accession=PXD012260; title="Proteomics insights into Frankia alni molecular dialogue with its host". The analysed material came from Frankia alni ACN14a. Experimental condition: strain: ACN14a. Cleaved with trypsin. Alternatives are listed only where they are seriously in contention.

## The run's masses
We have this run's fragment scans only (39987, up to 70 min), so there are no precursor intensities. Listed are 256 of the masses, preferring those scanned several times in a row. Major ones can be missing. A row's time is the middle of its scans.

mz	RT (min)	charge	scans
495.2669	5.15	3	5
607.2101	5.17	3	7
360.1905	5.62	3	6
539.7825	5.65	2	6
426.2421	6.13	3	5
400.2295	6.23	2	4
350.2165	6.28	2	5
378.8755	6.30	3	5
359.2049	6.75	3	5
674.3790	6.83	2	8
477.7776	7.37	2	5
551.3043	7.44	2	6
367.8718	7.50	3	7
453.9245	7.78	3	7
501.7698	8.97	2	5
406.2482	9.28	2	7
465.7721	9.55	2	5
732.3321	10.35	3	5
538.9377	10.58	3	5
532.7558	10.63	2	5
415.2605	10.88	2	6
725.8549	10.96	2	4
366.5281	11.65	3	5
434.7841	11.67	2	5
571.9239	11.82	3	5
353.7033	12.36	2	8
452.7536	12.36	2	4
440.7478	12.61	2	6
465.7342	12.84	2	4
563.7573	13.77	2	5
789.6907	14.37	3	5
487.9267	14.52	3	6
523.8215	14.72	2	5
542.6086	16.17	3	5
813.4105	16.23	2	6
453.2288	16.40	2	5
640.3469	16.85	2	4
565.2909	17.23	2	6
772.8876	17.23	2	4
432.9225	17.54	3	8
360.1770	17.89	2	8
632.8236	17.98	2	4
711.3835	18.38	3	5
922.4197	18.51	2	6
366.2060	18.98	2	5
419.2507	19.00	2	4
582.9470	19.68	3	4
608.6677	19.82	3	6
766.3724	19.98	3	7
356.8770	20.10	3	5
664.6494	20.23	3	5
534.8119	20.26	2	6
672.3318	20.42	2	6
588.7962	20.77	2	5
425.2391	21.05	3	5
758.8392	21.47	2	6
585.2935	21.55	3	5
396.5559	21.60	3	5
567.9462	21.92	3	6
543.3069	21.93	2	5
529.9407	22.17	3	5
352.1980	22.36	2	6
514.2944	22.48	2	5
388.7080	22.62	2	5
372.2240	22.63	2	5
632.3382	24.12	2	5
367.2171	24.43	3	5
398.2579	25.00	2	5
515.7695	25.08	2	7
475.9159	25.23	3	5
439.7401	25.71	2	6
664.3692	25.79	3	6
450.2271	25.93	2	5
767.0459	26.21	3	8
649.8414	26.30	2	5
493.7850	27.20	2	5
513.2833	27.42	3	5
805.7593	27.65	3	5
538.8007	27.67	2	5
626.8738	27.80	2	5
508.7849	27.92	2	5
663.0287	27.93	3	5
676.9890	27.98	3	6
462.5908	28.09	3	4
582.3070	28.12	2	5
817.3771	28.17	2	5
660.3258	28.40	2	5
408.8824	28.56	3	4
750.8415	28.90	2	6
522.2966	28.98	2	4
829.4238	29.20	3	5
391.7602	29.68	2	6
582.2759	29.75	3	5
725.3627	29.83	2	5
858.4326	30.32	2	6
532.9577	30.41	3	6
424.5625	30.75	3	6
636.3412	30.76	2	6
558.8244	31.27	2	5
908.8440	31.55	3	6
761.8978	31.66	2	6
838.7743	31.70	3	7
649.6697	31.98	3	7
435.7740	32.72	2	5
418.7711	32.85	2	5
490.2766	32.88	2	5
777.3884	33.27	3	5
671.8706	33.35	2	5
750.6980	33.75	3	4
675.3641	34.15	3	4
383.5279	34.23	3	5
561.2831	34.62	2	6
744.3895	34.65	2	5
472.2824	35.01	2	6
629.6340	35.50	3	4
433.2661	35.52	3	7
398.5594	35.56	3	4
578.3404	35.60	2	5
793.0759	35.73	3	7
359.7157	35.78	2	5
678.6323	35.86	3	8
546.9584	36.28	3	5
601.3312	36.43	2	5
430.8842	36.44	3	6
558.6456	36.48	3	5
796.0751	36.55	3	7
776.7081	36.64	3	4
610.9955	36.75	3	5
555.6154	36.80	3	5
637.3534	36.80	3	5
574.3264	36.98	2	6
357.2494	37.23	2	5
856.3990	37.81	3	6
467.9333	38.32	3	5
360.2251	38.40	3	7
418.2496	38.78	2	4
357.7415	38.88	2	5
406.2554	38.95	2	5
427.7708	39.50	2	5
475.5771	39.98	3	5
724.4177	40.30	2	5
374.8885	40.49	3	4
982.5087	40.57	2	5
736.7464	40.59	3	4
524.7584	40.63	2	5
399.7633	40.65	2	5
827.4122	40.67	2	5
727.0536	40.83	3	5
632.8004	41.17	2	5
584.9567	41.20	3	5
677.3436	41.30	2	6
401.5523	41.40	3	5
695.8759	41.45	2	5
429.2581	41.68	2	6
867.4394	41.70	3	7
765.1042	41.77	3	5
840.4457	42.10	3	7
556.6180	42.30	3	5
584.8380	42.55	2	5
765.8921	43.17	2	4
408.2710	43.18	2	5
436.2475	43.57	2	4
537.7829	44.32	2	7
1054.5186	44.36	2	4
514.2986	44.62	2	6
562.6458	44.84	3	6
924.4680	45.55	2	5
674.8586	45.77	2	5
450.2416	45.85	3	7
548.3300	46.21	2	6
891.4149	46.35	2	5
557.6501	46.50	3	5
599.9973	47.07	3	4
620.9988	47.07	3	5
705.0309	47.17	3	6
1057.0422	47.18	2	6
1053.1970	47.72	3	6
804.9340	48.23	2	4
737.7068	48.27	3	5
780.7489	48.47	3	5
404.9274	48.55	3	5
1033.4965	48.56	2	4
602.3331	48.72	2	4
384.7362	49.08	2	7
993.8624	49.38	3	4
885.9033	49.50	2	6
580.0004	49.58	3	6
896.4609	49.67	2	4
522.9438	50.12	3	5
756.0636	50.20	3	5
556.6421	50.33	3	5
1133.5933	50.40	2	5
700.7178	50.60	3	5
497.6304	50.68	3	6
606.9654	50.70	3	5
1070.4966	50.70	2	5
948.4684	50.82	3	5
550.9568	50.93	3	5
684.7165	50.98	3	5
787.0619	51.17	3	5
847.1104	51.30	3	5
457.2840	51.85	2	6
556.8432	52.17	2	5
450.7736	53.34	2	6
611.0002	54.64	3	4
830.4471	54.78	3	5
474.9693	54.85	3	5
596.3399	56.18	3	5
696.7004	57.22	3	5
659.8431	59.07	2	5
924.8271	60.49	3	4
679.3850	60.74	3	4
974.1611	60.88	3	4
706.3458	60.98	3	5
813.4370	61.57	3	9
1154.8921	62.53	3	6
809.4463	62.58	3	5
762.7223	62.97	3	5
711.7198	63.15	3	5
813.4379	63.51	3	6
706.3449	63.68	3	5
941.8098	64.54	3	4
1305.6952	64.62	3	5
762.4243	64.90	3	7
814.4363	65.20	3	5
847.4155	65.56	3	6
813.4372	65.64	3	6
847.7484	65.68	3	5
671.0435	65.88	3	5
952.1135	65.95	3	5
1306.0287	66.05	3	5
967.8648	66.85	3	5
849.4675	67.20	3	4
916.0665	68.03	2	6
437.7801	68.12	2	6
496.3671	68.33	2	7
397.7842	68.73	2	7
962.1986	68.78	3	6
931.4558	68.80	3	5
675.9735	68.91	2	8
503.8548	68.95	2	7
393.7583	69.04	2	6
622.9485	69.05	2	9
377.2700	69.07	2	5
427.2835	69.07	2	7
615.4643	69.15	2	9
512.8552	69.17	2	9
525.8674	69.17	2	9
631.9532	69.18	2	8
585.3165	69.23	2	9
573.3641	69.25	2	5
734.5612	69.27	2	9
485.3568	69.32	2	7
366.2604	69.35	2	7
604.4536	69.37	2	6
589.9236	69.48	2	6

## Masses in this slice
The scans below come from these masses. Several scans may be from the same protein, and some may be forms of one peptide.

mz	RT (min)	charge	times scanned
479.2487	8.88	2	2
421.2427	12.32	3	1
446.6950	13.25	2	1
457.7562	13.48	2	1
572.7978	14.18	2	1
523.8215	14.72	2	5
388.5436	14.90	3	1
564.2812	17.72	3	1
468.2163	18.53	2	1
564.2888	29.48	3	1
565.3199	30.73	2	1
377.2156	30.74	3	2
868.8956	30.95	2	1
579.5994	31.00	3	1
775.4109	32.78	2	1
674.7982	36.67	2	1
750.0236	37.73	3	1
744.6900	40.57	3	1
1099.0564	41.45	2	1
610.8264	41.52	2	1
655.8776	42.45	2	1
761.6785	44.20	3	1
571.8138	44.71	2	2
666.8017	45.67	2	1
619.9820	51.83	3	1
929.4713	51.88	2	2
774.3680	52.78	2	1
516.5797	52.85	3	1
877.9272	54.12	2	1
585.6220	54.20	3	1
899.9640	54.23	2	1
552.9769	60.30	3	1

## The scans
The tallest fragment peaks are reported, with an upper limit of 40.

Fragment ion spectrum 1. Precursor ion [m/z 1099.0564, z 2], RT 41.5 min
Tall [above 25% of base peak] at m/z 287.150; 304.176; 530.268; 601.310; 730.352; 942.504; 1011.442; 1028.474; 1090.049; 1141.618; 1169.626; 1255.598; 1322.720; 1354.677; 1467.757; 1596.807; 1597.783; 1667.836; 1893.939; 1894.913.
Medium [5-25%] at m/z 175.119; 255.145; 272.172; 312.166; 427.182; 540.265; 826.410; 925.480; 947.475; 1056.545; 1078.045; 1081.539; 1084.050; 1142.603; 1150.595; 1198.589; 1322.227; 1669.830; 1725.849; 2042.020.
Fragment annotation: 175.119 y1 | 255.145 y2-NH3 | 272.172 y2 | 287.150 b2-NH3 | 304.176 b2 | 312.166 y3-NH3 | 427.182 int PAEE | 530.268 y6 | 540.265 int PAEEL | 601.310 b5 | 730.352 b6 | 826.410 b7-NH3 | 925.480 b8-NH3 | 942.504 b8 | 947.475 y21++ | 1011.442 y12-NH3 | 1028.474 y12 | 1056.545 b10 | 1090.049 prec-H2O++ | 1169.626 b11 | 1198.589 y14 | 1255.598 y15 | 1354.677 y16 | 1467.757 b15 | 1596.807 y18 | 1667.836 b17 | 1725.849 y19 | 1893.939 y21
First choice: FRPAEELVGGLPSGGAEGGSGPR (confidence 0.99)

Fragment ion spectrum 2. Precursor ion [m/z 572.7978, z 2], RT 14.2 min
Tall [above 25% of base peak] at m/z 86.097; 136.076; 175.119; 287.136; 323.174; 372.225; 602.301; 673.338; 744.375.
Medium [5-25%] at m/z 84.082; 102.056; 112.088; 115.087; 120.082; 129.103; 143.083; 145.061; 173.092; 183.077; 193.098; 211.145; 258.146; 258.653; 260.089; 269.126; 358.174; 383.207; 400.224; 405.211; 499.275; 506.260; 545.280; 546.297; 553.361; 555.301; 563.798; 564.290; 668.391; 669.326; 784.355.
Fragment annotation: 86.097 Imm-L/I | 112.088 Imm-R-NH3 | 115.087 a2 | 143.083 b2 | 145.061 int SG | 175.119 y1 | 258.146 int SGI | 269.126 b4-H2O | 287.136 b4 | 372.225 a5 | 400.224 b5 | 545.280 y7 | 602.301 y8 | 673.338 y9 | 744.375 y10
First choice: AASGIAAGGGAGAGR as its M+1 isotope (confidence 0.99)

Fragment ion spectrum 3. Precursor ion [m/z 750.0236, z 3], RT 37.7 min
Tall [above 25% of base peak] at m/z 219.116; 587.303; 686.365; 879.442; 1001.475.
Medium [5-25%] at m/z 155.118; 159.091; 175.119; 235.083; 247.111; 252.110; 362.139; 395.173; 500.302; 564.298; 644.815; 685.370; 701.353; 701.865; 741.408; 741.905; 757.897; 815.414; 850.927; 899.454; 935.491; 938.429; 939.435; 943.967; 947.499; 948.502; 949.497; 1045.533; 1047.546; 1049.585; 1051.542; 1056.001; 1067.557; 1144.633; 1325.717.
Fragment annotation: 175.119 y1 | 219.116 a2 | 247.111 b2 | 362.139 b3 | 587.303 y12++ | 644.815 y13++ | 701.353 y14++ | 757.897 y15++ | 815.414 y16++ | 850.927 y17++ | 879.442 y18++ | 943.967 y19++ | 1001.475 y20++
First choice: M[Oxidation]VDEGADLIDVGGESTRPGASR (confidence 0.90)

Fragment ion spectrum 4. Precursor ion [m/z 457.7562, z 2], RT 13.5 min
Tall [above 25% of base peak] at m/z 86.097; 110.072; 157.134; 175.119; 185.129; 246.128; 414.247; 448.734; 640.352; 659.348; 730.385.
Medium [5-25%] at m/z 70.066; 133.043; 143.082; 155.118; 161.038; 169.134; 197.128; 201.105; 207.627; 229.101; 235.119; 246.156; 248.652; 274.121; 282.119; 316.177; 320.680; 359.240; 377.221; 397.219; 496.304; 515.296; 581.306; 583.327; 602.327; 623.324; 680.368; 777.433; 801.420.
Fragment annotation: 86.097 Imm-L/I | 143.082 int AA | 157.134 a2 | 175.119 y1 | 185.129 b2 | 246.156 y2 | 659.348 y6 | 730.385 y7 | 801.420 y8
First choice: LAAQVADAR (confidence 0.90) / LAGQVEAAR (confidence 0.10)
More than one sequence is compatible with the scan.

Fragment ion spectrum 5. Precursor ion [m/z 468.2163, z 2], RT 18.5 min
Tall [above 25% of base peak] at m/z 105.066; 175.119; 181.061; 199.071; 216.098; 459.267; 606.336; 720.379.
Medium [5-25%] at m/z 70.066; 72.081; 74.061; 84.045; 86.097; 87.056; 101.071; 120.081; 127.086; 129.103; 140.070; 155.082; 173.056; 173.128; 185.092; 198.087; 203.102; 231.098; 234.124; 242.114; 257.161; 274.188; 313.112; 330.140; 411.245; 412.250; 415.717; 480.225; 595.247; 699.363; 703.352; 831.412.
Fragment annotation: 70.066 Imm-P | 72.081 Imm-V | 127.086 a2 | 155.082 b2 | 175.119 y1 | 242.114 b3 | 480.225 y4 | 595.247 y5
First choice: GPSVDMSSR (confidence 0.99)

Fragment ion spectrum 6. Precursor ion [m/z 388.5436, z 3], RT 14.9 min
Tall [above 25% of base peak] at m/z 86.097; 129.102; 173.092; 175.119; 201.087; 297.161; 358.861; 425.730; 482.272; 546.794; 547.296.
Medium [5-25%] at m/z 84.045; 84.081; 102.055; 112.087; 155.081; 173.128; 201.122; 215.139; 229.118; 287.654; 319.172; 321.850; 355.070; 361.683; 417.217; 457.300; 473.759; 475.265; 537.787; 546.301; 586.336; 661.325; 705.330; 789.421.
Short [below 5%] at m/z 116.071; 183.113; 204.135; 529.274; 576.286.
Fragment annotation: 84.045 Imm-E-H2O | 84.081 Imm-K-NH3 | 86.097 Imm-L/I | 102.055 Imm-E | 112.087 Imm-R-NH3 | 173.092 a2 | 175.119 y1 | 201.087 b2 | 297.161 y4++ | 321.850 y7+++ | 361.683 y5++ | 417.217 y6-NH3++ | 425.730 y6++ | 473.759 y7-NH3++ | 482.272 y7++ | 537.787 y8-H2O++ | 546.794 y8++ | 547.296 y8++ M+1 | 576.286 y4-NH3 | 705.330 y5-NH3
First choice: AELKEFRDR (confidence 0.99)

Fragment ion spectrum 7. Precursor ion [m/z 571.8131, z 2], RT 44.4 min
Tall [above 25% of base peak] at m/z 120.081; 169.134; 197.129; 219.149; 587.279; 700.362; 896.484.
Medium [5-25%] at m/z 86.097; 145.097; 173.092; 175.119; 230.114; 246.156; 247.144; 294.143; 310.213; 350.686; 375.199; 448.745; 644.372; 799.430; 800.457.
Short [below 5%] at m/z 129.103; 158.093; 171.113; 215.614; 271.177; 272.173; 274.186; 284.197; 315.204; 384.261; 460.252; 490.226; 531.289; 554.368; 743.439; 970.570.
Fragment annotation: 86.097 Imm-L/I | 120.081 Imm-F | 158.093 y1-NH3 | 169.134 int VP-CO | 175.119 y1 | 197.129 int VP | 219.149 a2 | 246.156 y2 | 247.144 b2 | 294.143 y5++ | 310.213 int PVI | 350.686 y6++ | 375.199 y3 | 448.745 y8++ | 490.226 y4 | 587.279 y5 | 700.362 y6 | 799.430 y7 | 896.484 y8
First choice: FVPVIPDEAR (confidence 0.99)

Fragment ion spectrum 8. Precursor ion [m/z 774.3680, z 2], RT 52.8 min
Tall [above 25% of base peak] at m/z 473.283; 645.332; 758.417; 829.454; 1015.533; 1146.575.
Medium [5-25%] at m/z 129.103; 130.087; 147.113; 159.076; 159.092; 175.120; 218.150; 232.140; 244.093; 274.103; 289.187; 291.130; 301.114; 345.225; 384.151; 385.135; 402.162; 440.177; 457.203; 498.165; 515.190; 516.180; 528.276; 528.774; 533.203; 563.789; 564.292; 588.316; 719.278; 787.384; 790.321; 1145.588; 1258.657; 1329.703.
Fragment annotation: 159.076 b2 | 159.092 Imm-W | 175.120 y1 | 232.140 y2 | 244.093 int DQ | 274.103 b3 | 301.114 int GDQ | 345.225 y3 | 384.151 b4-H2O | 385.135 b4-NH3 | 402.162 b4 | 473.283 y4 | 515.190 b5-H2O | 516.180 b5-NH3 | 533.203 b5 | 588.316 y5 | 645.332 y6 | 719.278 b6 | 758.417 y7 | 790.321 b7 | 829.454 y8 | 1015.533 y9 | 1146.575 y10
First choice: TGDQMWALGDQLGR (confidence 0.99)

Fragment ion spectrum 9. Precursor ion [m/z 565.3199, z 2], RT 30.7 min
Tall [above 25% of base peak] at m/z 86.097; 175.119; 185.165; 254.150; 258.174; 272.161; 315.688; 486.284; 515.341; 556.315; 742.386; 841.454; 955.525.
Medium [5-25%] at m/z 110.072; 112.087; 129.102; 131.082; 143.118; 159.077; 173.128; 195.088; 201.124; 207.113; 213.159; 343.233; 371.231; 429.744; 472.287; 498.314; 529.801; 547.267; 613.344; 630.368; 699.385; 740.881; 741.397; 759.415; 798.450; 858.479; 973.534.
Fragment annotation: 86.097 Imm-L/I | 112.087 Imm-R-NH3 | 131.082 a2 | 159.077 b2 | 173.128 int SL-CO | 175.119 y1 | 185.165 int LV-CO | 201.124 int SL | 213.159 int LV | 254.150 b3-H2O | 272.161 b3 | 315.688 y5++ | 343.233 a4 | 371.231 b4 | 429.744 y7++ | 486.284 y8++ | 498.314 y4-NH3 | 515.341 y4 | 529.801 y9++ | 556.315 prec-H2O++ | 613.344 y5-NH3 | 630.368 y5 | 741.397 y6-H2O | 742.386 y6-NH3 | 759.415 y6 | 841.454 y7-NH3 | 858.479 y7 | 955.525 b9
First choice: ASLVEDAIRR (confidence 0.99)

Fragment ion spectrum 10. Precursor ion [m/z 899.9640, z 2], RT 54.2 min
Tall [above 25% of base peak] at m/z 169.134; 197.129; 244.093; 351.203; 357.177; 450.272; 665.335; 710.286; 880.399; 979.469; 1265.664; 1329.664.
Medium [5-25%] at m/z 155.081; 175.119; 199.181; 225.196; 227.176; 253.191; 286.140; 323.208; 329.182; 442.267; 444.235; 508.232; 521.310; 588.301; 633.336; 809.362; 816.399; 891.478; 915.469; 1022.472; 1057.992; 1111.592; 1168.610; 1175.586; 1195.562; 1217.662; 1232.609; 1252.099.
Fragment annotation: 175.119 y1 | 199.181 a2 | 227.176 b2 | 244.093 int DGA | 286.140 int LDG | 351.203 int PGPV | 357.177 int LDGA | 444.235 y3-CH4SO | 450.272 int PGPVV | 508.232 y3 | 521.310 int PGPVVA | 588.301 y10++ | 633.336 y12-CH4SO++ | 665.335 y12++ | 710.286 y5 | 809.362 y6 | 816.399 y7-CH4SO | 880.399 y7 | 915.469 y8-CH4SO | 979.469 y8 | 1111.592 y10-CH4SO | 1168.610 y11-CH4SO | 1175.586 y10 | 1232.609 y11 | 1265.664 y12-CH4SO | 1329.664 y12
First choice: ILDGAPGPVVAVSDWM[Oxidation]R (confidence 0.99)

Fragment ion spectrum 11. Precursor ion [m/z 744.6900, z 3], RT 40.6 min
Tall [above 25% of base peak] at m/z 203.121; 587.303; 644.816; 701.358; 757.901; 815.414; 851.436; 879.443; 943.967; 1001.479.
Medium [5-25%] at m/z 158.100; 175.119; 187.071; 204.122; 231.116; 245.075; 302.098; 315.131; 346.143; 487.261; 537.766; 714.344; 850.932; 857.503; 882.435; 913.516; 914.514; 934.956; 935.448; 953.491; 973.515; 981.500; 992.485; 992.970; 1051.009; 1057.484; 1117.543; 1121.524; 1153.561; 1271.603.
Compared with scan 3, this peptide measures about 16.00 Da lighter. The peaks in common include scan 3's y13++, y14++, y15++, y16++, y17++, y18++, y19++ and y20++. Moved by the same mass: that scan's b2 to 231.116, b3 to 346.143.
Fragment annotation: 175.119 y1 | 187.071 int EG | 203.121 a2 | 204.122 a2 M+1 | 231.116 b2 | 302.098 int DEG | 346.143 b3 | 487.261 y5 | 537.766 y11++ | 587.303 y12++ | 644.816 y13++ | 701.358 y14++ | 757.901 y15++ | 815.414 y16++ | 850.932 y17++ | 879.443 y18++ | 934.956 y19-H2O++ | 935.448 y19-NH3++ | 943.967 y19++ | 992.970 y20-NH3++ | 1001.479 y20++ | 1051.009 y21++ | 1271.603 y13-NH3
First choice: MVDEGADLIDVGGESTRPGASR (confidence 0.99)
Probable second peptide in the scan: IRDEEAPAVVGGSTGGSASGLFR/3 at m/z 745.05, with 714.344 b6 | 851.436 y9 | 882.435 b8 | 981.500 b9 | 1153.561 y13

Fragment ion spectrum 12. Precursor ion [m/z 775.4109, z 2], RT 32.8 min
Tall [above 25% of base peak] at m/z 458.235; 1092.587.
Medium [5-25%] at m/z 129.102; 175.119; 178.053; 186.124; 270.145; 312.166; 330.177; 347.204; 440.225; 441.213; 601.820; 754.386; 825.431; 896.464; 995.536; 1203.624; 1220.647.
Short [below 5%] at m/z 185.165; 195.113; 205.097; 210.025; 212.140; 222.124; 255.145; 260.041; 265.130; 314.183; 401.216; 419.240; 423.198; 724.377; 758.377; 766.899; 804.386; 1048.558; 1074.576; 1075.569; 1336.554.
Fragment annotation: 175.119 y1 | 186.124 int GK | 312.166 b4-H2O | 314.183 int GKQ | 330.177 b4 | 401.216 int SGKQ | 440.225 b5-H2O | 441.213 b5-NH3 | 458.235 b5 | 601.820 y11-H2O++ | 724.377 y6 | 766.899 prec-NH3++ | 825.431 y7 | 896.464 y8 | 995.536 y9 | 1074.576 y10-H2O | 1075.569 y10-NH3 | 1092.587 y10 | 1203.624 y11-NH3 | 1220.647 y11
First choice: GSGKQPVATTMAFVR (confidence 0.99)

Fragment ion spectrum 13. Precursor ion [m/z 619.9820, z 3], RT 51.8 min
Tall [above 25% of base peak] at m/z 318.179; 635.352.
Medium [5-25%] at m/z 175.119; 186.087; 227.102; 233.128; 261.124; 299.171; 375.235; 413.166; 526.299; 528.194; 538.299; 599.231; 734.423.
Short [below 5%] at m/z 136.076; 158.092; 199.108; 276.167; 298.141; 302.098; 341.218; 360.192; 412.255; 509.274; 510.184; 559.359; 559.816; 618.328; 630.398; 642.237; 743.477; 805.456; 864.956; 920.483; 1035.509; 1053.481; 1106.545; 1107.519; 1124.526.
Fragment annotation: 136.076 Imm-Y | 158.092 a2 | 175.119 y1 | 186.087 b2 | 199.108 int PE-CO | 227.102 int PE | 233.128 int PY-CO | 261.124 int PY | 276.167 y2 | 298.141 int PEA | 299.171 b3 | 302.098 int ADD | 318.179 y5++ | 341.218 int NLL | 360.192 int VPY | 375.235 y3 | 412.255 b4 | 413.166 int PEAD | 509.274 b5-NH3 | 526.299 b5 | 528.194 int PEADD | 538.299 y4 | 599.231 int PEADDA | 618.328 y5-NH3 | 635.352 y5 | 734.423 y6 | 805.456 y7 | 920.483 y8 | 1035.509 y9 | 1053.481 b10 | 1106.545 y10 | 1124.526 b11
First choice: ANLLNPEADDAVPYVTR (confidence 0.99)

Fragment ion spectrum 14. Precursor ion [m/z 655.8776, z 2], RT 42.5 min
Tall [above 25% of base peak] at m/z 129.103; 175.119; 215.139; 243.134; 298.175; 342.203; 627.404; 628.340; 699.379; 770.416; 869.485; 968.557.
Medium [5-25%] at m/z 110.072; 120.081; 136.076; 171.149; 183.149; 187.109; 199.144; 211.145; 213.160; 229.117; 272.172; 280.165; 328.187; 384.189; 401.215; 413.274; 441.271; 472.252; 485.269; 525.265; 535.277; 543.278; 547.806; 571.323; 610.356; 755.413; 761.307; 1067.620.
Fragment annotation: 171.149 int VV-CO | 175.119 y1 | 199.144 int VV | 215.139 a2 | 229.117 int EV | 243.134 b2 | 328.187 int EVV | 342.203 b3 | 384.189 y3-NH3 | 401.215 y3 | 413.274 a4 | 441.271 b4 | 472.252 y4 | 571.323 y5 | 628.340 y6 | 699.379 y7 | 770.416 y8 | 869.485 y9 | 968.557 y10 | 1067.620 y11
First choice: LEVVVAAGVAPER as its M+1 isotope (confidence 0.99)

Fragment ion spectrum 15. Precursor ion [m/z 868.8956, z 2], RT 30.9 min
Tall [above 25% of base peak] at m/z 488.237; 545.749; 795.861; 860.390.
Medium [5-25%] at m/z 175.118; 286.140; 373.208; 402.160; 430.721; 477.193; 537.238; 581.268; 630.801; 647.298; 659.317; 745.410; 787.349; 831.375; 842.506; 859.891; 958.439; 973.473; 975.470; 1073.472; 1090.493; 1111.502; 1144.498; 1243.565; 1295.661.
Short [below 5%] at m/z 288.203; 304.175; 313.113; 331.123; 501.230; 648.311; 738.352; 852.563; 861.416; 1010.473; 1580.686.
Fragment annotation: 286.140 int DAV | 304.175 b2 | 331.123 int GGTD | 402.160 y5-H2O | 477.193 y6 | 488.237 b8++ | 537.238 b9-NH3++ | 545.749 b9++ | 581.268 b10++ | 630.801 b11++ | 647.298 y8 | 659.317 b12++ | 738.352 b14++ | 745.410 b6 | 787.349 b15-NH3++ | 795.861 b15++ | 831.375 b16++ | 859.891 prec-H2O++ | 860.390 prec-NH3++ | 958.439 b8-NH3 | 975.470 b8 | 1073.472 b9-NH3 | 1090.493 b9 | 1144.498 b10-NH3 | 1243.565 b11-NH3 | 1580.686 y16
First choice: RFGLRDDDDAVGGTDAG (confidence 0.99)

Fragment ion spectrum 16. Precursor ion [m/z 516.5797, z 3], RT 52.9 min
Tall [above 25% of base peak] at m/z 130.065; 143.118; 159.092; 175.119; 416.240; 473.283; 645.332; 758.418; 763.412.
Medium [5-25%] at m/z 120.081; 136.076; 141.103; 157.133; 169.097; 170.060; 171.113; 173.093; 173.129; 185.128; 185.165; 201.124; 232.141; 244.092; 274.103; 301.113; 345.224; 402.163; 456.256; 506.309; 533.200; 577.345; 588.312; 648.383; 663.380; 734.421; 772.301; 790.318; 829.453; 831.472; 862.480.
Same neutral mass as scan 8, in a different charge state and at about the same time. Recurring here: that scan's y1, y2, y3, y4, y5, y6, y7 and y8.
Fragment annotation: 157.133 int AL-CO | 159.092 Imm-W | 175.119 y1 | 185.128 int AL | 232.141 y2 | 244.092 int DQ | 274.103 b3 | 301.113 int GDQ | 345.224 y3 | 402.163 b4 | 456.256 y4-NH3 | 473.283 y4 | 533.200 b5 | 588.312 y5 | 645.332 y6 | 758.418 y7 | 790.318 b7 | 829.453 y8
First choice: TGDQMWALGDQLGR (confidence 0.99)
Probable second peptide in the scan: GLVDAAFLAR/2 at m/z 516.80, with 171.113 b2 | 506.309 y4 | 577.345 y5 | 648.383 y6 | 763.412 y7 | 862.480 y8

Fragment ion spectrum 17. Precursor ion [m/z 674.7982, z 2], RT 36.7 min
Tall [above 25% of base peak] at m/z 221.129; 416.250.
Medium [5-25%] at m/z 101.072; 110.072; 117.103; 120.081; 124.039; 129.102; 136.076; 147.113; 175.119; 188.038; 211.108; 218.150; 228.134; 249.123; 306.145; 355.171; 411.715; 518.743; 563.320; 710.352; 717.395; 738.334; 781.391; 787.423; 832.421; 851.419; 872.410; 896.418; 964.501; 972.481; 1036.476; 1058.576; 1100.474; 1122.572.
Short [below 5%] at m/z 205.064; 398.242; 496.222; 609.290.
Fragment annotation: 120.081 Imm-F | 129.102 y1-H2O | 147.113 y1 | 205.064 int GM[Oxidation] | 218.150 y2 | 221.129 a2 | 249.123 b2 | 306.145 b3 | 398.242 y4-H2O | 416.250 y4 | 563.320 y5 | 710.352 y6 | 717.395 y7-CH4SO | 781.391 y7 | 832.421 y8-CH4SO | 896.418 y8 | 1036.476 y10-CH4SO | 1100.474 y10
First choice: TFGM[Oxidation]DAM[Oxidation]FPTAK (confidence 0.99)
Probable second peptide in the scan: VQSALLEVM[Oxidation]SEK/2 at m/z 675.35, with 228.134 b2 | 609.290 y5 | 738.334 y6 | 851.419 y7 | 964.501 y8 | 1122.572 y10

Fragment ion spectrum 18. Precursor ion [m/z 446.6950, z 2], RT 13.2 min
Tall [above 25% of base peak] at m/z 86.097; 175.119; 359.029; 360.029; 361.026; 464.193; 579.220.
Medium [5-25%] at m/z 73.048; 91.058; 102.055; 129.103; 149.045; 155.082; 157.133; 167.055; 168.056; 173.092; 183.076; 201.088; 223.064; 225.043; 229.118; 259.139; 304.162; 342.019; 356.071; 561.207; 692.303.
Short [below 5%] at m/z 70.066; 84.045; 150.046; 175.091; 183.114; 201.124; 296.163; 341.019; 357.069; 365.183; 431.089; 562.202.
Fragment annotation: 84.045 Imm-E-H2O | 86.097 Imm-L/I | 102.055 a1 | 173.092 a2 | 175.119 y1 | 183.076 b2-H2O | 201.088 b2 | 201.124 int LD-CO | 229.118 int LD | 296.163 b3-H2O | 304.162 y2 | 464.193 y3 | 561.207 y4-H2O | 579.220 y4 | 692.303 y5
First choice: EALDC[Carbamidomethyl]ER (confidence 0.99)

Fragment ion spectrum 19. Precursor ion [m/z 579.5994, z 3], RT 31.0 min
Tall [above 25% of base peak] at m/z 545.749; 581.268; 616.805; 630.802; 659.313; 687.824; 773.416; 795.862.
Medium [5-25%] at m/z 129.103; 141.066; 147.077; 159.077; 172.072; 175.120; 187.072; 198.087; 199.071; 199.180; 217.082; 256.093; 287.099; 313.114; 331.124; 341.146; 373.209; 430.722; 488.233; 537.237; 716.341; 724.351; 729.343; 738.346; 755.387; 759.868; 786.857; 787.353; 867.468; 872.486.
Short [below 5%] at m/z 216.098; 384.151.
The same neutral mass as scan 15, at another charge and at about the same time. The peaks in common include scan 15's b8++, b9++, b10++, b11++, b12++, b14++ and b15++.
Fragment annotation: 141.066 int GT-H2O | 147.077 y2 | 159.077 int GT | 187.072 int DA | 198.087 int GGT-H2O | 199.071 int TD-H2O | 216.098 int GGT | 217.082 int TD | 331.124 int GGTD | 373.209 b6++ | 430.722 b7++ | 488.233 b8++ | 537.237 b9-NH3++ | 545.749 b9++ | 581.268 b10++ | 630.802 b11++ | 659.313 b12++ | 687.824 b13++ | 729.343 b14-H2O++ | 738.346 b14++ | 786.857 b15-H2O++ | 787.353 b15-NH3++ | 795.862 b15++
First choice: RFGLRDDDDAVGGTDAG (confidence 0.99)

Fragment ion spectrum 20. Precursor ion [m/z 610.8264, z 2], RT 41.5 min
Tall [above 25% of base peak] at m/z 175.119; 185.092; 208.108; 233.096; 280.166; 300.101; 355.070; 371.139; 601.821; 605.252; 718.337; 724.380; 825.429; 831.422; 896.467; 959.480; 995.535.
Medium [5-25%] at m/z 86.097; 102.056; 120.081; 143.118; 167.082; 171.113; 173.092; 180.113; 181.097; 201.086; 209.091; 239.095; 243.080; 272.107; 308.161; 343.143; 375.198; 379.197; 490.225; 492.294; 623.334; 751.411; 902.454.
Against scan 12, this peptide measures about 329.17 Da lighter. The peaks in common include that scan's y1, y6, y7, y8 and y9.
Fragment annotation: 120.081 Imm-F | 143.118 int VA-CO | 171.113 int VA | 173.092 int AT | 175.119 y1 | 208.108 b2-H2O | 209.091 b2-NH3 | 233.096 int TM | 308.161 b3-NH3 | 379.197 b4-NH3 | 492.294 y4 | 601.821 prec-H2O++ | 623.334 y5 | 724.380 y6 | 825.429 y7 | 896.467 y8 | 995.535 y9
First choice: QPVATTMAFVR (confidence 0.99)
Probable second peptide in the scan: EMGALLDDAER/2 at m/z 610.29, with 375.198 y3 | 490.225 y4 | 605.252 y5 | 718.337 y6 | 831.422 y7 | 902.454 y8 | 959.480 y9

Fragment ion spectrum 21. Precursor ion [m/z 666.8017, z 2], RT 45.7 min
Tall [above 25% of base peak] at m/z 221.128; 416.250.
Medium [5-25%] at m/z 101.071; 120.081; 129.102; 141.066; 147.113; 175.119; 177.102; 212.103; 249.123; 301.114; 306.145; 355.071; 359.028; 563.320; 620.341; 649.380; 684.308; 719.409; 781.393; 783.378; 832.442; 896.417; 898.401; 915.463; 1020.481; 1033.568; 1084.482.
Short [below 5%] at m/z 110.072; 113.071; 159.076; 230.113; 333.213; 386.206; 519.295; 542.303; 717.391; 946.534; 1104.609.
Relative to scan 17, the neutral mass is about 15.99 Da lighter. Shared peaks include scan 17's b2, b3, y1, y4, y5, y7 and y8. Moved by the same mass: that scan's y10 to 1084.482.
Fragment annotation: 120.081 Imm-F | 129.102 y1-H2O | 147.113 y1 | 221.128 a2 | 249.123 b2 | 306.145 b3 | 416.250 y4 | 563.320 y5 | 717.391 y7-CH4SO | 781.393 y7 | 896.417 y8 | 1020.481 y10-CH4SO | 1084.482 y10
First choice: TFGMDAM[Oxidation]FPTAK (confidence 0.99)

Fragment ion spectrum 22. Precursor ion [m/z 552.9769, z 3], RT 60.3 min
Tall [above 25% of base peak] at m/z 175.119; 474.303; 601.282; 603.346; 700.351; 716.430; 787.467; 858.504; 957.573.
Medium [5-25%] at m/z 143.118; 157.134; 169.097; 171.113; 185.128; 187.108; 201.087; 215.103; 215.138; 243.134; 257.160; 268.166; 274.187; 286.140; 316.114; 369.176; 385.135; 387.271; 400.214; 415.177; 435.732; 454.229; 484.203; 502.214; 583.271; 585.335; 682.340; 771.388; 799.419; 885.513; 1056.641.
Fragment annotation: 143.118 int VA-CO | 157.134 int AL-CO | 171.113 int VA | 175.119 y1 | 185.128 int AL | 187.108 a2 | 201.087 int AE | 215.103 b2 | 215.138 int LE-CO | 243.134 int LE | 257.160 y2-NH3 | 274.187 y2 | 286.140 b3 | 316.114 int DAE | 387.271 y3 | 474.303 y4 | 484.203 b5-H2O | 502.214 b5 | 583.271 b6-H2O | 585.335 y5-H2O | 601.282 b6 | 603.346 y5 | 682.340 b7-H2O | 700.351 b7 | 716.430 y6 | 787.467 y7 | 799.419 b8 | 858.504 y8 | 957.573 y9 | 1056.641 y10
First choice: VDAESVVVAALESLVR (confidence 0.99)

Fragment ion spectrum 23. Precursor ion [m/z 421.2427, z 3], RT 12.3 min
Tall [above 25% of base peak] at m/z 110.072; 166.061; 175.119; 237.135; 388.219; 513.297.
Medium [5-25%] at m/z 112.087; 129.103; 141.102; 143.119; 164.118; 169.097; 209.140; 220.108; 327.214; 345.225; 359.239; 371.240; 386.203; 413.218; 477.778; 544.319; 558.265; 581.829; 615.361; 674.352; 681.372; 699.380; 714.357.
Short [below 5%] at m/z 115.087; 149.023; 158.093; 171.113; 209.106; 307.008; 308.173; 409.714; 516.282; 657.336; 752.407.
Fragment annotation: 110.072 Imm-H | 112.087 Imm-R-NH3 | 141.102 int PA-CO | 143.119 int AV-CO | 158.093 y1-NH3 | 169.097 int PA | 171.113 int AV | 175.119 y1 | 209.140 a2 | 237.135 b2 | 308.173 b3 | 327.214 y3-H2O | 345.225 y3 | 388.219 y11+++ | 477.778 y9++ | 513.297 y10++ | 581.829 y11++ | 681.372 y7-H2O | 699.380 y7
First choice: VHAVRPAADAVR (confidence 0.99)

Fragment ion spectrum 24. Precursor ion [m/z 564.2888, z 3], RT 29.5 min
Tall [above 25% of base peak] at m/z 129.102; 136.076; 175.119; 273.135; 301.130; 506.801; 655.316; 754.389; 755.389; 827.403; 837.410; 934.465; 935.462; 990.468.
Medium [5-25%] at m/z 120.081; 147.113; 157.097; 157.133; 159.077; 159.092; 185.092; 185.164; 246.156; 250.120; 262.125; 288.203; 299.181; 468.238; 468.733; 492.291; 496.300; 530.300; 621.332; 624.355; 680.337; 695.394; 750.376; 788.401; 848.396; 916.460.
Fragment annotation: 120.081 Imm-F | 175.119 y1 | 246.156 y2 | 299.181 b3 | 492.291 y4 | 621.332 y5 | 655.316 b7 | 750.376 y6 | 754.389 b8 | 755.389 b8 M+1 | 837.410 y7 | 916.460 y8-H2O | 934.465 y8 | 935.462 y8 M+1
First choice: AARPGSDVPSEEFVAR as its M+3 isotope (confidence 0.99)

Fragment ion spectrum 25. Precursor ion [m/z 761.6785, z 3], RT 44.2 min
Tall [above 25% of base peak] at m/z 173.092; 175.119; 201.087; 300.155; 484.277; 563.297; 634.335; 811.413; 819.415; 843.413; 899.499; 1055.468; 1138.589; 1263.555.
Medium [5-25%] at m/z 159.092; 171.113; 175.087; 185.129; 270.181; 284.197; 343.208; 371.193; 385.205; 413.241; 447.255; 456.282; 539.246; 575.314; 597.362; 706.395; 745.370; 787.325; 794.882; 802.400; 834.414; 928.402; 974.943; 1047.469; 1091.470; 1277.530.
Fragment annotation: none made
First choice: no reliable match
A peptide near this m/z would explain some peaks: AEVIAIPPGTADM[Oxidation]TPQVQTAQK/3 at m/z 761.39, with 201.087 b2 | 300.155 b3 | 413.241 b4 | 447.255 y4 | 484.277 b5 | 575.314 y5 | 597.362 b6 | 899.499 y8

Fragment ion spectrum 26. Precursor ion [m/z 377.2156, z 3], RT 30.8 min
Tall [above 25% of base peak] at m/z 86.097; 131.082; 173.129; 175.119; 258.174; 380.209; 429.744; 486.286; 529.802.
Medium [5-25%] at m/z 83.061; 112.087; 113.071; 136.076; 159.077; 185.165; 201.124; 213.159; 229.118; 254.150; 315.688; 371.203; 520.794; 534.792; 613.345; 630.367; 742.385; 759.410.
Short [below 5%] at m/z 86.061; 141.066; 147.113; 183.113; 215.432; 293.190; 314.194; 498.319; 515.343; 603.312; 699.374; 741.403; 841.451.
Same neutral mass as scan 9, at another charge and at about the same time. Shared peaks include scan 9's y1, y4, y5, y5++, y6, y7++, y8++ and y9++.
Fragment annotation: 86.097 Imm-L/I | 112.087 Imm-R-NH3 | 131.082 a2 | 141.066 b2-H2O | 159.077 b2 | 173.129 int SL-CO | 175.119 y1 | 183.113 int SL-H2O | 185.165 int LV-CO | 201.124 int SL | 213.159 int LV | 229.118 int VE | 254.150 b3-H2O | 258.174 y4++ | 314.194 y2-NH3 | 315.688 y5++ | 371.203 y6-H2O++ | 380.209 y6++ | 429.744 y7++ | 486.286 y8++ | 498.319 y4-NH3 | 515.343 y4 | 520.794 y9-H2O++ | 529.802 y9++ | 613.345 y5-NH3 | 630.367 y5 | 741.403 y6-H2O | 742.385 y6-NH3 | 759.410 y6 | 841.451 y7-NH3
First choice: ASLVEDAIRR (confidence 0.99)

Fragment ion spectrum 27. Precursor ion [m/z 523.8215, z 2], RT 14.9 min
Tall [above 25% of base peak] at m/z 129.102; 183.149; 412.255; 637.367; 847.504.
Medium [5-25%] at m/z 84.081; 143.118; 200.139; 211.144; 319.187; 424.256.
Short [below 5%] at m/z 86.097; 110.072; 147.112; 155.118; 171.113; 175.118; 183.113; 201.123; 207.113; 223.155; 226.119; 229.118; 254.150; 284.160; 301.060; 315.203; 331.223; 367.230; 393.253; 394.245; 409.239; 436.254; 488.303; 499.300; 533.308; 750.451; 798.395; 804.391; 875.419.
Fragment annotation: 84.081 Imm-K-NH3 | 86.097 Imm-L/I | 129.102 y1-H2O | 147.112 y1 | 183.113 b2-NH3 | 183.149 int PL-CO | 200.139 b2 | 201.123 y2-NH3 | 211.144 int PL | 226.119 int PQ | 315.203 y3 | 319.187 y6++ | 393.253 b4-NH3 | 394.245 y4-H2O | 412.255 y4 | 424.256 y8++ | 436.254 int PLPQ | 488.303 y9++ | 533.308 int PLPQP | 637.367 y6 | 750.451 y7 | 847.504 y8
First choice: AKPLPQPPAK (confidence 0.99)

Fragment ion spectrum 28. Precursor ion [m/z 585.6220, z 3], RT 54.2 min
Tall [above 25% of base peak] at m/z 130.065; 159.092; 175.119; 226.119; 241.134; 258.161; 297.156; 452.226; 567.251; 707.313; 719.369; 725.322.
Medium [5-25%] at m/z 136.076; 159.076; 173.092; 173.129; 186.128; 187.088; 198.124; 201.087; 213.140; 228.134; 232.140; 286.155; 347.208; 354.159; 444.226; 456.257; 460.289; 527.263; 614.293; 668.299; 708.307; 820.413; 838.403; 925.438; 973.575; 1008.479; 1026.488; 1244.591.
Fragment annotation: 136.076 Imm-Y | 159.076 int GT | 159.092 Imm-W | 175.119 y1 | 198.124 int PQ-CO | 226.119 int PQ | 232.140 y2 | 258.161 a2 | 286.155 b2 | 297.156 int PQA | 354.159 y7-H2O++ | 444.226 int PQAF | 452.226 y4 | 567.251 y5 | 668.299 y6 | 707.313 y7-H2O | 725.322 y7 | 838.403 y8 | 925.438 y9 | 1008.479 y10-H2O | 1026.488 y10 | 1244.591 y12
First choice: WVPQAFTSLGTDGYGR (confidence 0.99)

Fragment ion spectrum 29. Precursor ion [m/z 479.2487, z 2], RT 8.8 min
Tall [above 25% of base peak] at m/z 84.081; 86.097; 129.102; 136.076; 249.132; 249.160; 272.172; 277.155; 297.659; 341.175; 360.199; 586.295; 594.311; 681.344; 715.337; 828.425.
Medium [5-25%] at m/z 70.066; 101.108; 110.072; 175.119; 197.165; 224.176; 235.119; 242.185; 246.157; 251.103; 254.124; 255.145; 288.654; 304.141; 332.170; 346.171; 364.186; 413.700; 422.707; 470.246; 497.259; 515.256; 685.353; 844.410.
Fragment annotation: 70.066 Imm-P | 86.097 Imm-L/I | 110.072 Imm-H | 136.076 Imm-Y | 175.119 y1 | 235.119 int PH | 249.132 y4++ | 249.160 a2 | 251.103 int YS | 277.155 b2 | 297.659 y5++ | 332.170 y6-H2O++ | 341.175 y6++ | 360.199 y3 | 364.186 b3 | 413.700 y7-H2O++ | 422.707 y7++ | 470.246 prec-H2O++ | 497.259 y4 | 594.311 y5 | 681.344 y6 | 844.410 y7
First choice: IYSPHGQR (confidence 0.99)
Probable second peptide in the scan: KLEAGGEPR/2 at m/z 478.76, with 242.185 b2 | 272.172 y2 | 515.256 y5 | 586.295 y6 | 685.353 b7 | 715.337 y7 | 828.425 y8

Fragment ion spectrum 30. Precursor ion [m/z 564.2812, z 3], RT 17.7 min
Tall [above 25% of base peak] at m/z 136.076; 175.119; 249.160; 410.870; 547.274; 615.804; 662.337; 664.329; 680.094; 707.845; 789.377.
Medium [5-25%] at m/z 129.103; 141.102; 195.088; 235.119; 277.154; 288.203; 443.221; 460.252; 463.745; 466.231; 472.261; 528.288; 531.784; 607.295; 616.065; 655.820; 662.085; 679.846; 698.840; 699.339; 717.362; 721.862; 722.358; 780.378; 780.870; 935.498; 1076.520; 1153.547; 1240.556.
Relative to scan 29, the neutral mass is about 733.34 Da heavier. Shared peaks include that scan's b2 and y1. Moved by the same mass, divided by the ion's charge: scan 29's y4++ to 615.804 (y10++ here), y5++ to 664.329 (y11++ here), y6++ to 707.845 (y12++ here), y7++ to 789.377 (y13++ here).
Fragment annotation: 136.076 Imm-Y | 175.119 y1 | 195.088 int HG | 235.119 int PH | 249.160 a2 | 277.154 b2 | 443.221 y11+++ | 460.252 y4 | 547.274 y9++ | 607.295 b10-H2O++ | 615.804 y10++ | 655.820 y11-NH3++ | 664.329 y11++ | 698.840 y12-H2O++ | 699.339 y12-NH3++ | 707.845 y12++ | 780.378 y13-H2O++ | 780.870 y13-NH3++ | 789.377 y13++ | 1076.520 y9-NH3
First choice: IYSPHGQRYEAVDR (confidence 0.99)

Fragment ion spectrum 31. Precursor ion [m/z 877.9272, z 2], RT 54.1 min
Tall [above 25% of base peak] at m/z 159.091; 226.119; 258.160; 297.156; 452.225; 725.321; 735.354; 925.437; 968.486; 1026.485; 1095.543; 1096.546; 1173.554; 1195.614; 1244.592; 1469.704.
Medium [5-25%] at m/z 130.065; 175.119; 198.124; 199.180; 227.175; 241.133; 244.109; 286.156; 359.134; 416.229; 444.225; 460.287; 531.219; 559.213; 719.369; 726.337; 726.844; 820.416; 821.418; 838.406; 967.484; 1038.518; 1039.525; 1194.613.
The same neutral mass as scan 28, in a different charge state and at about the same time. Recurring here: scan 28's b2, y1, y4, y7, y8, y9, y10 and y12.
Fragment annotation: 159.091 Imm-W | 175.119 y1 | 198.124 int PQ-CO | 226.119 int PQ | 258.160 a2 | 286.156 b2 | 297.156 int PQA | 444.225 int PQAF | 452.225 y4 | 725.321 y7 | 726.844 y14-NH3++ | 735.354 y14++ | 838.406 y8 | 925.437 y9 | 1026.485 y10 | 1173.554 y11 | 1244.592 y12 | 1469.704 y14
First choice: WVPQAFTSLGTDGYGR (confidence 0.99)

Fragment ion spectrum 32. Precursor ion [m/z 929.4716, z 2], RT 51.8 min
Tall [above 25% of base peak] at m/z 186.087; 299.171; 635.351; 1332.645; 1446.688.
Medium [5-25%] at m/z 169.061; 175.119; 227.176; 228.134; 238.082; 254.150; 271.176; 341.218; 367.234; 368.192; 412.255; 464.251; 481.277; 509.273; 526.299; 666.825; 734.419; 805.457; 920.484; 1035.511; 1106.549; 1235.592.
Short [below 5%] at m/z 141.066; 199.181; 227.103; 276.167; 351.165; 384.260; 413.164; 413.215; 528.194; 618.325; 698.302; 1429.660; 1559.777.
Same neutral mass as scan 13, in a different charge state and at about the same time. Shared peaks include that scan's y1, y2, y5, y6, y7, y8, y9 and y10.
Fragment annotation: 169.061 b2-NH3 | 175.119 y1 | 186.087 b2 | 199.181 int LL-CO | 227.103 int PE | 227.176 int LL | 228.134 int NL | 271.176 a3 | 276.167 y2 | 299.171 b3 | 341.218 int NLL | 384.260 a4 | 412.255 b4 | 413.164 int PEAD | 509.273 b5-NH3 | 526.299 b5 | 528.194 int PEADD | 618.325 y5-NH3 | 635.351 y5 | 666.825 y12++ | 734.419 y6 | 805.457 y7 | 920.484 y8 | 1035.511 y9 | 1106.549 y10 | 1235.592 y11 | 1332.645 y12 | 1429.660 y13-NH3 | 1446.688 y13 | 1559.777 y14
First choice: ANLLNPEADDAVPYVTR (confidence 0.99)

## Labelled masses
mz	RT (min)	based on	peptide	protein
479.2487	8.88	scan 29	IYSPHGQR	aceE
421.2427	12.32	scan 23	VHAVRPAADAVR	folP
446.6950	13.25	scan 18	EALDC[Carbamidomethyl]ER	aceE
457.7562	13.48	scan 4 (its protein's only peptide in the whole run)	LAAQVADAR	Mg-protoporphyrin IX chelatase (Q0RJE2) (rests on one peptide)
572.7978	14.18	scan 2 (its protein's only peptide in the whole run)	AASGIAAGGGAGAGR as its M+1 isotope	Iron sulphur protein (Putative secreted protein) (Q0RI93) (rests on one peptide)
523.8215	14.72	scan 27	AKPLPQPPAK	aceE
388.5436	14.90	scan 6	AELKEFRDR	aceE
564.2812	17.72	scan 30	IYSPHGQRYEAVDR	aceE
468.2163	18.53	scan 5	GPSVDMSSR	folP
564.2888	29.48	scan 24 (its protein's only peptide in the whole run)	AARPGSDVPSEEFVAR as its M+3 isotope	Iron sulphur protein (Putative secreted protein) (Q0RI93) (rests on one peptide)
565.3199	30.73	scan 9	ASLVEDAIRR	aceE
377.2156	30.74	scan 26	ASLVEDAIRR	aceE
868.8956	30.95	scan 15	RFGLRDDDDAVGGTDAG	aceE
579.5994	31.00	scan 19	RFGLRDDDDAVGGTDAG	aceE
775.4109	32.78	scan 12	GSGKQPVATTMAFVR	aceE
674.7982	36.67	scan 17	TFGM[Oxidation]DAM[Oxidation]FPTAK	aceE
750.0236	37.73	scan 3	M[Oxidation]VDEGADLIDVGGESTRPGASR	folP
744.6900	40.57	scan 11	MVDEGADLIDVGGESTRPGASR	folP
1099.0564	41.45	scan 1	FRPAEELVGGLPSGGAEGGSGPR	aceE
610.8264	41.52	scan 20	QPVATTMAFVR	aceE
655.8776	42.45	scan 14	LEVVVAAGVAPER as its M+1 isotope	folP
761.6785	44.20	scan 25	not assigned	-
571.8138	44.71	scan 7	FVPVIPDEAR	aceE
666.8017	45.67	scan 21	TFGMDAM[Oxidation]FPTAK	aceE
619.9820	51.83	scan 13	ANLLNPEADDAVPYVTR	aceE
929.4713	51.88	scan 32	ANLLNPEADDAVPYVTR	aceE
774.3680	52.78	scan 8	TGDQMWALGDQLGR	aceE
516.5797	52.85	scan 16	TGDQMWALGDQLGR	aceE
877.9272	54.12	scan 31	WVPQAFTSLGTDGYGR	aceE
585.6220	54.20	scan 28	WVPQAFTSLGTDGYGR	aceE
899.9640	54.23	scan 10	ILDGAPGPVVAVSDWM[Oxidation]R	aceE
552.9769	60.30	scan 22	VDAESVVVAALESLVR	aceE

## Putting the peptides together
- Scans 1, 6, 7, 8, 9, 10, 12, 13, 15, 16, 17, 18, 19, 20, 21, 22, 26, 27, 28, 29, 30, 31 and 32: 17 peptides of Pyruvate dehydrogenase E1 component (aceE, Q0RFQ0). These scans cover residues 435-443, 491-500, 508-522, 537-572, 629-642, 739-761, 803-843, 852-867, 880-895 and 901-926 of its 926 residues.
- Scans 2 and 24: 2 peptides of Iron sulphur protein (Putative secreted protein) (FRAAL4136, Q0RI93). These scans cover residues 40-55 and 114-128 of its 296 residues.
- Scans 3, 5, 11, 14 and 23: 4 peptides of Dihydropteroate synthase (folP, Q0RB55). These scans cover residues 45-66, 140-148, 166-178 and 259-270 of its 353 residues.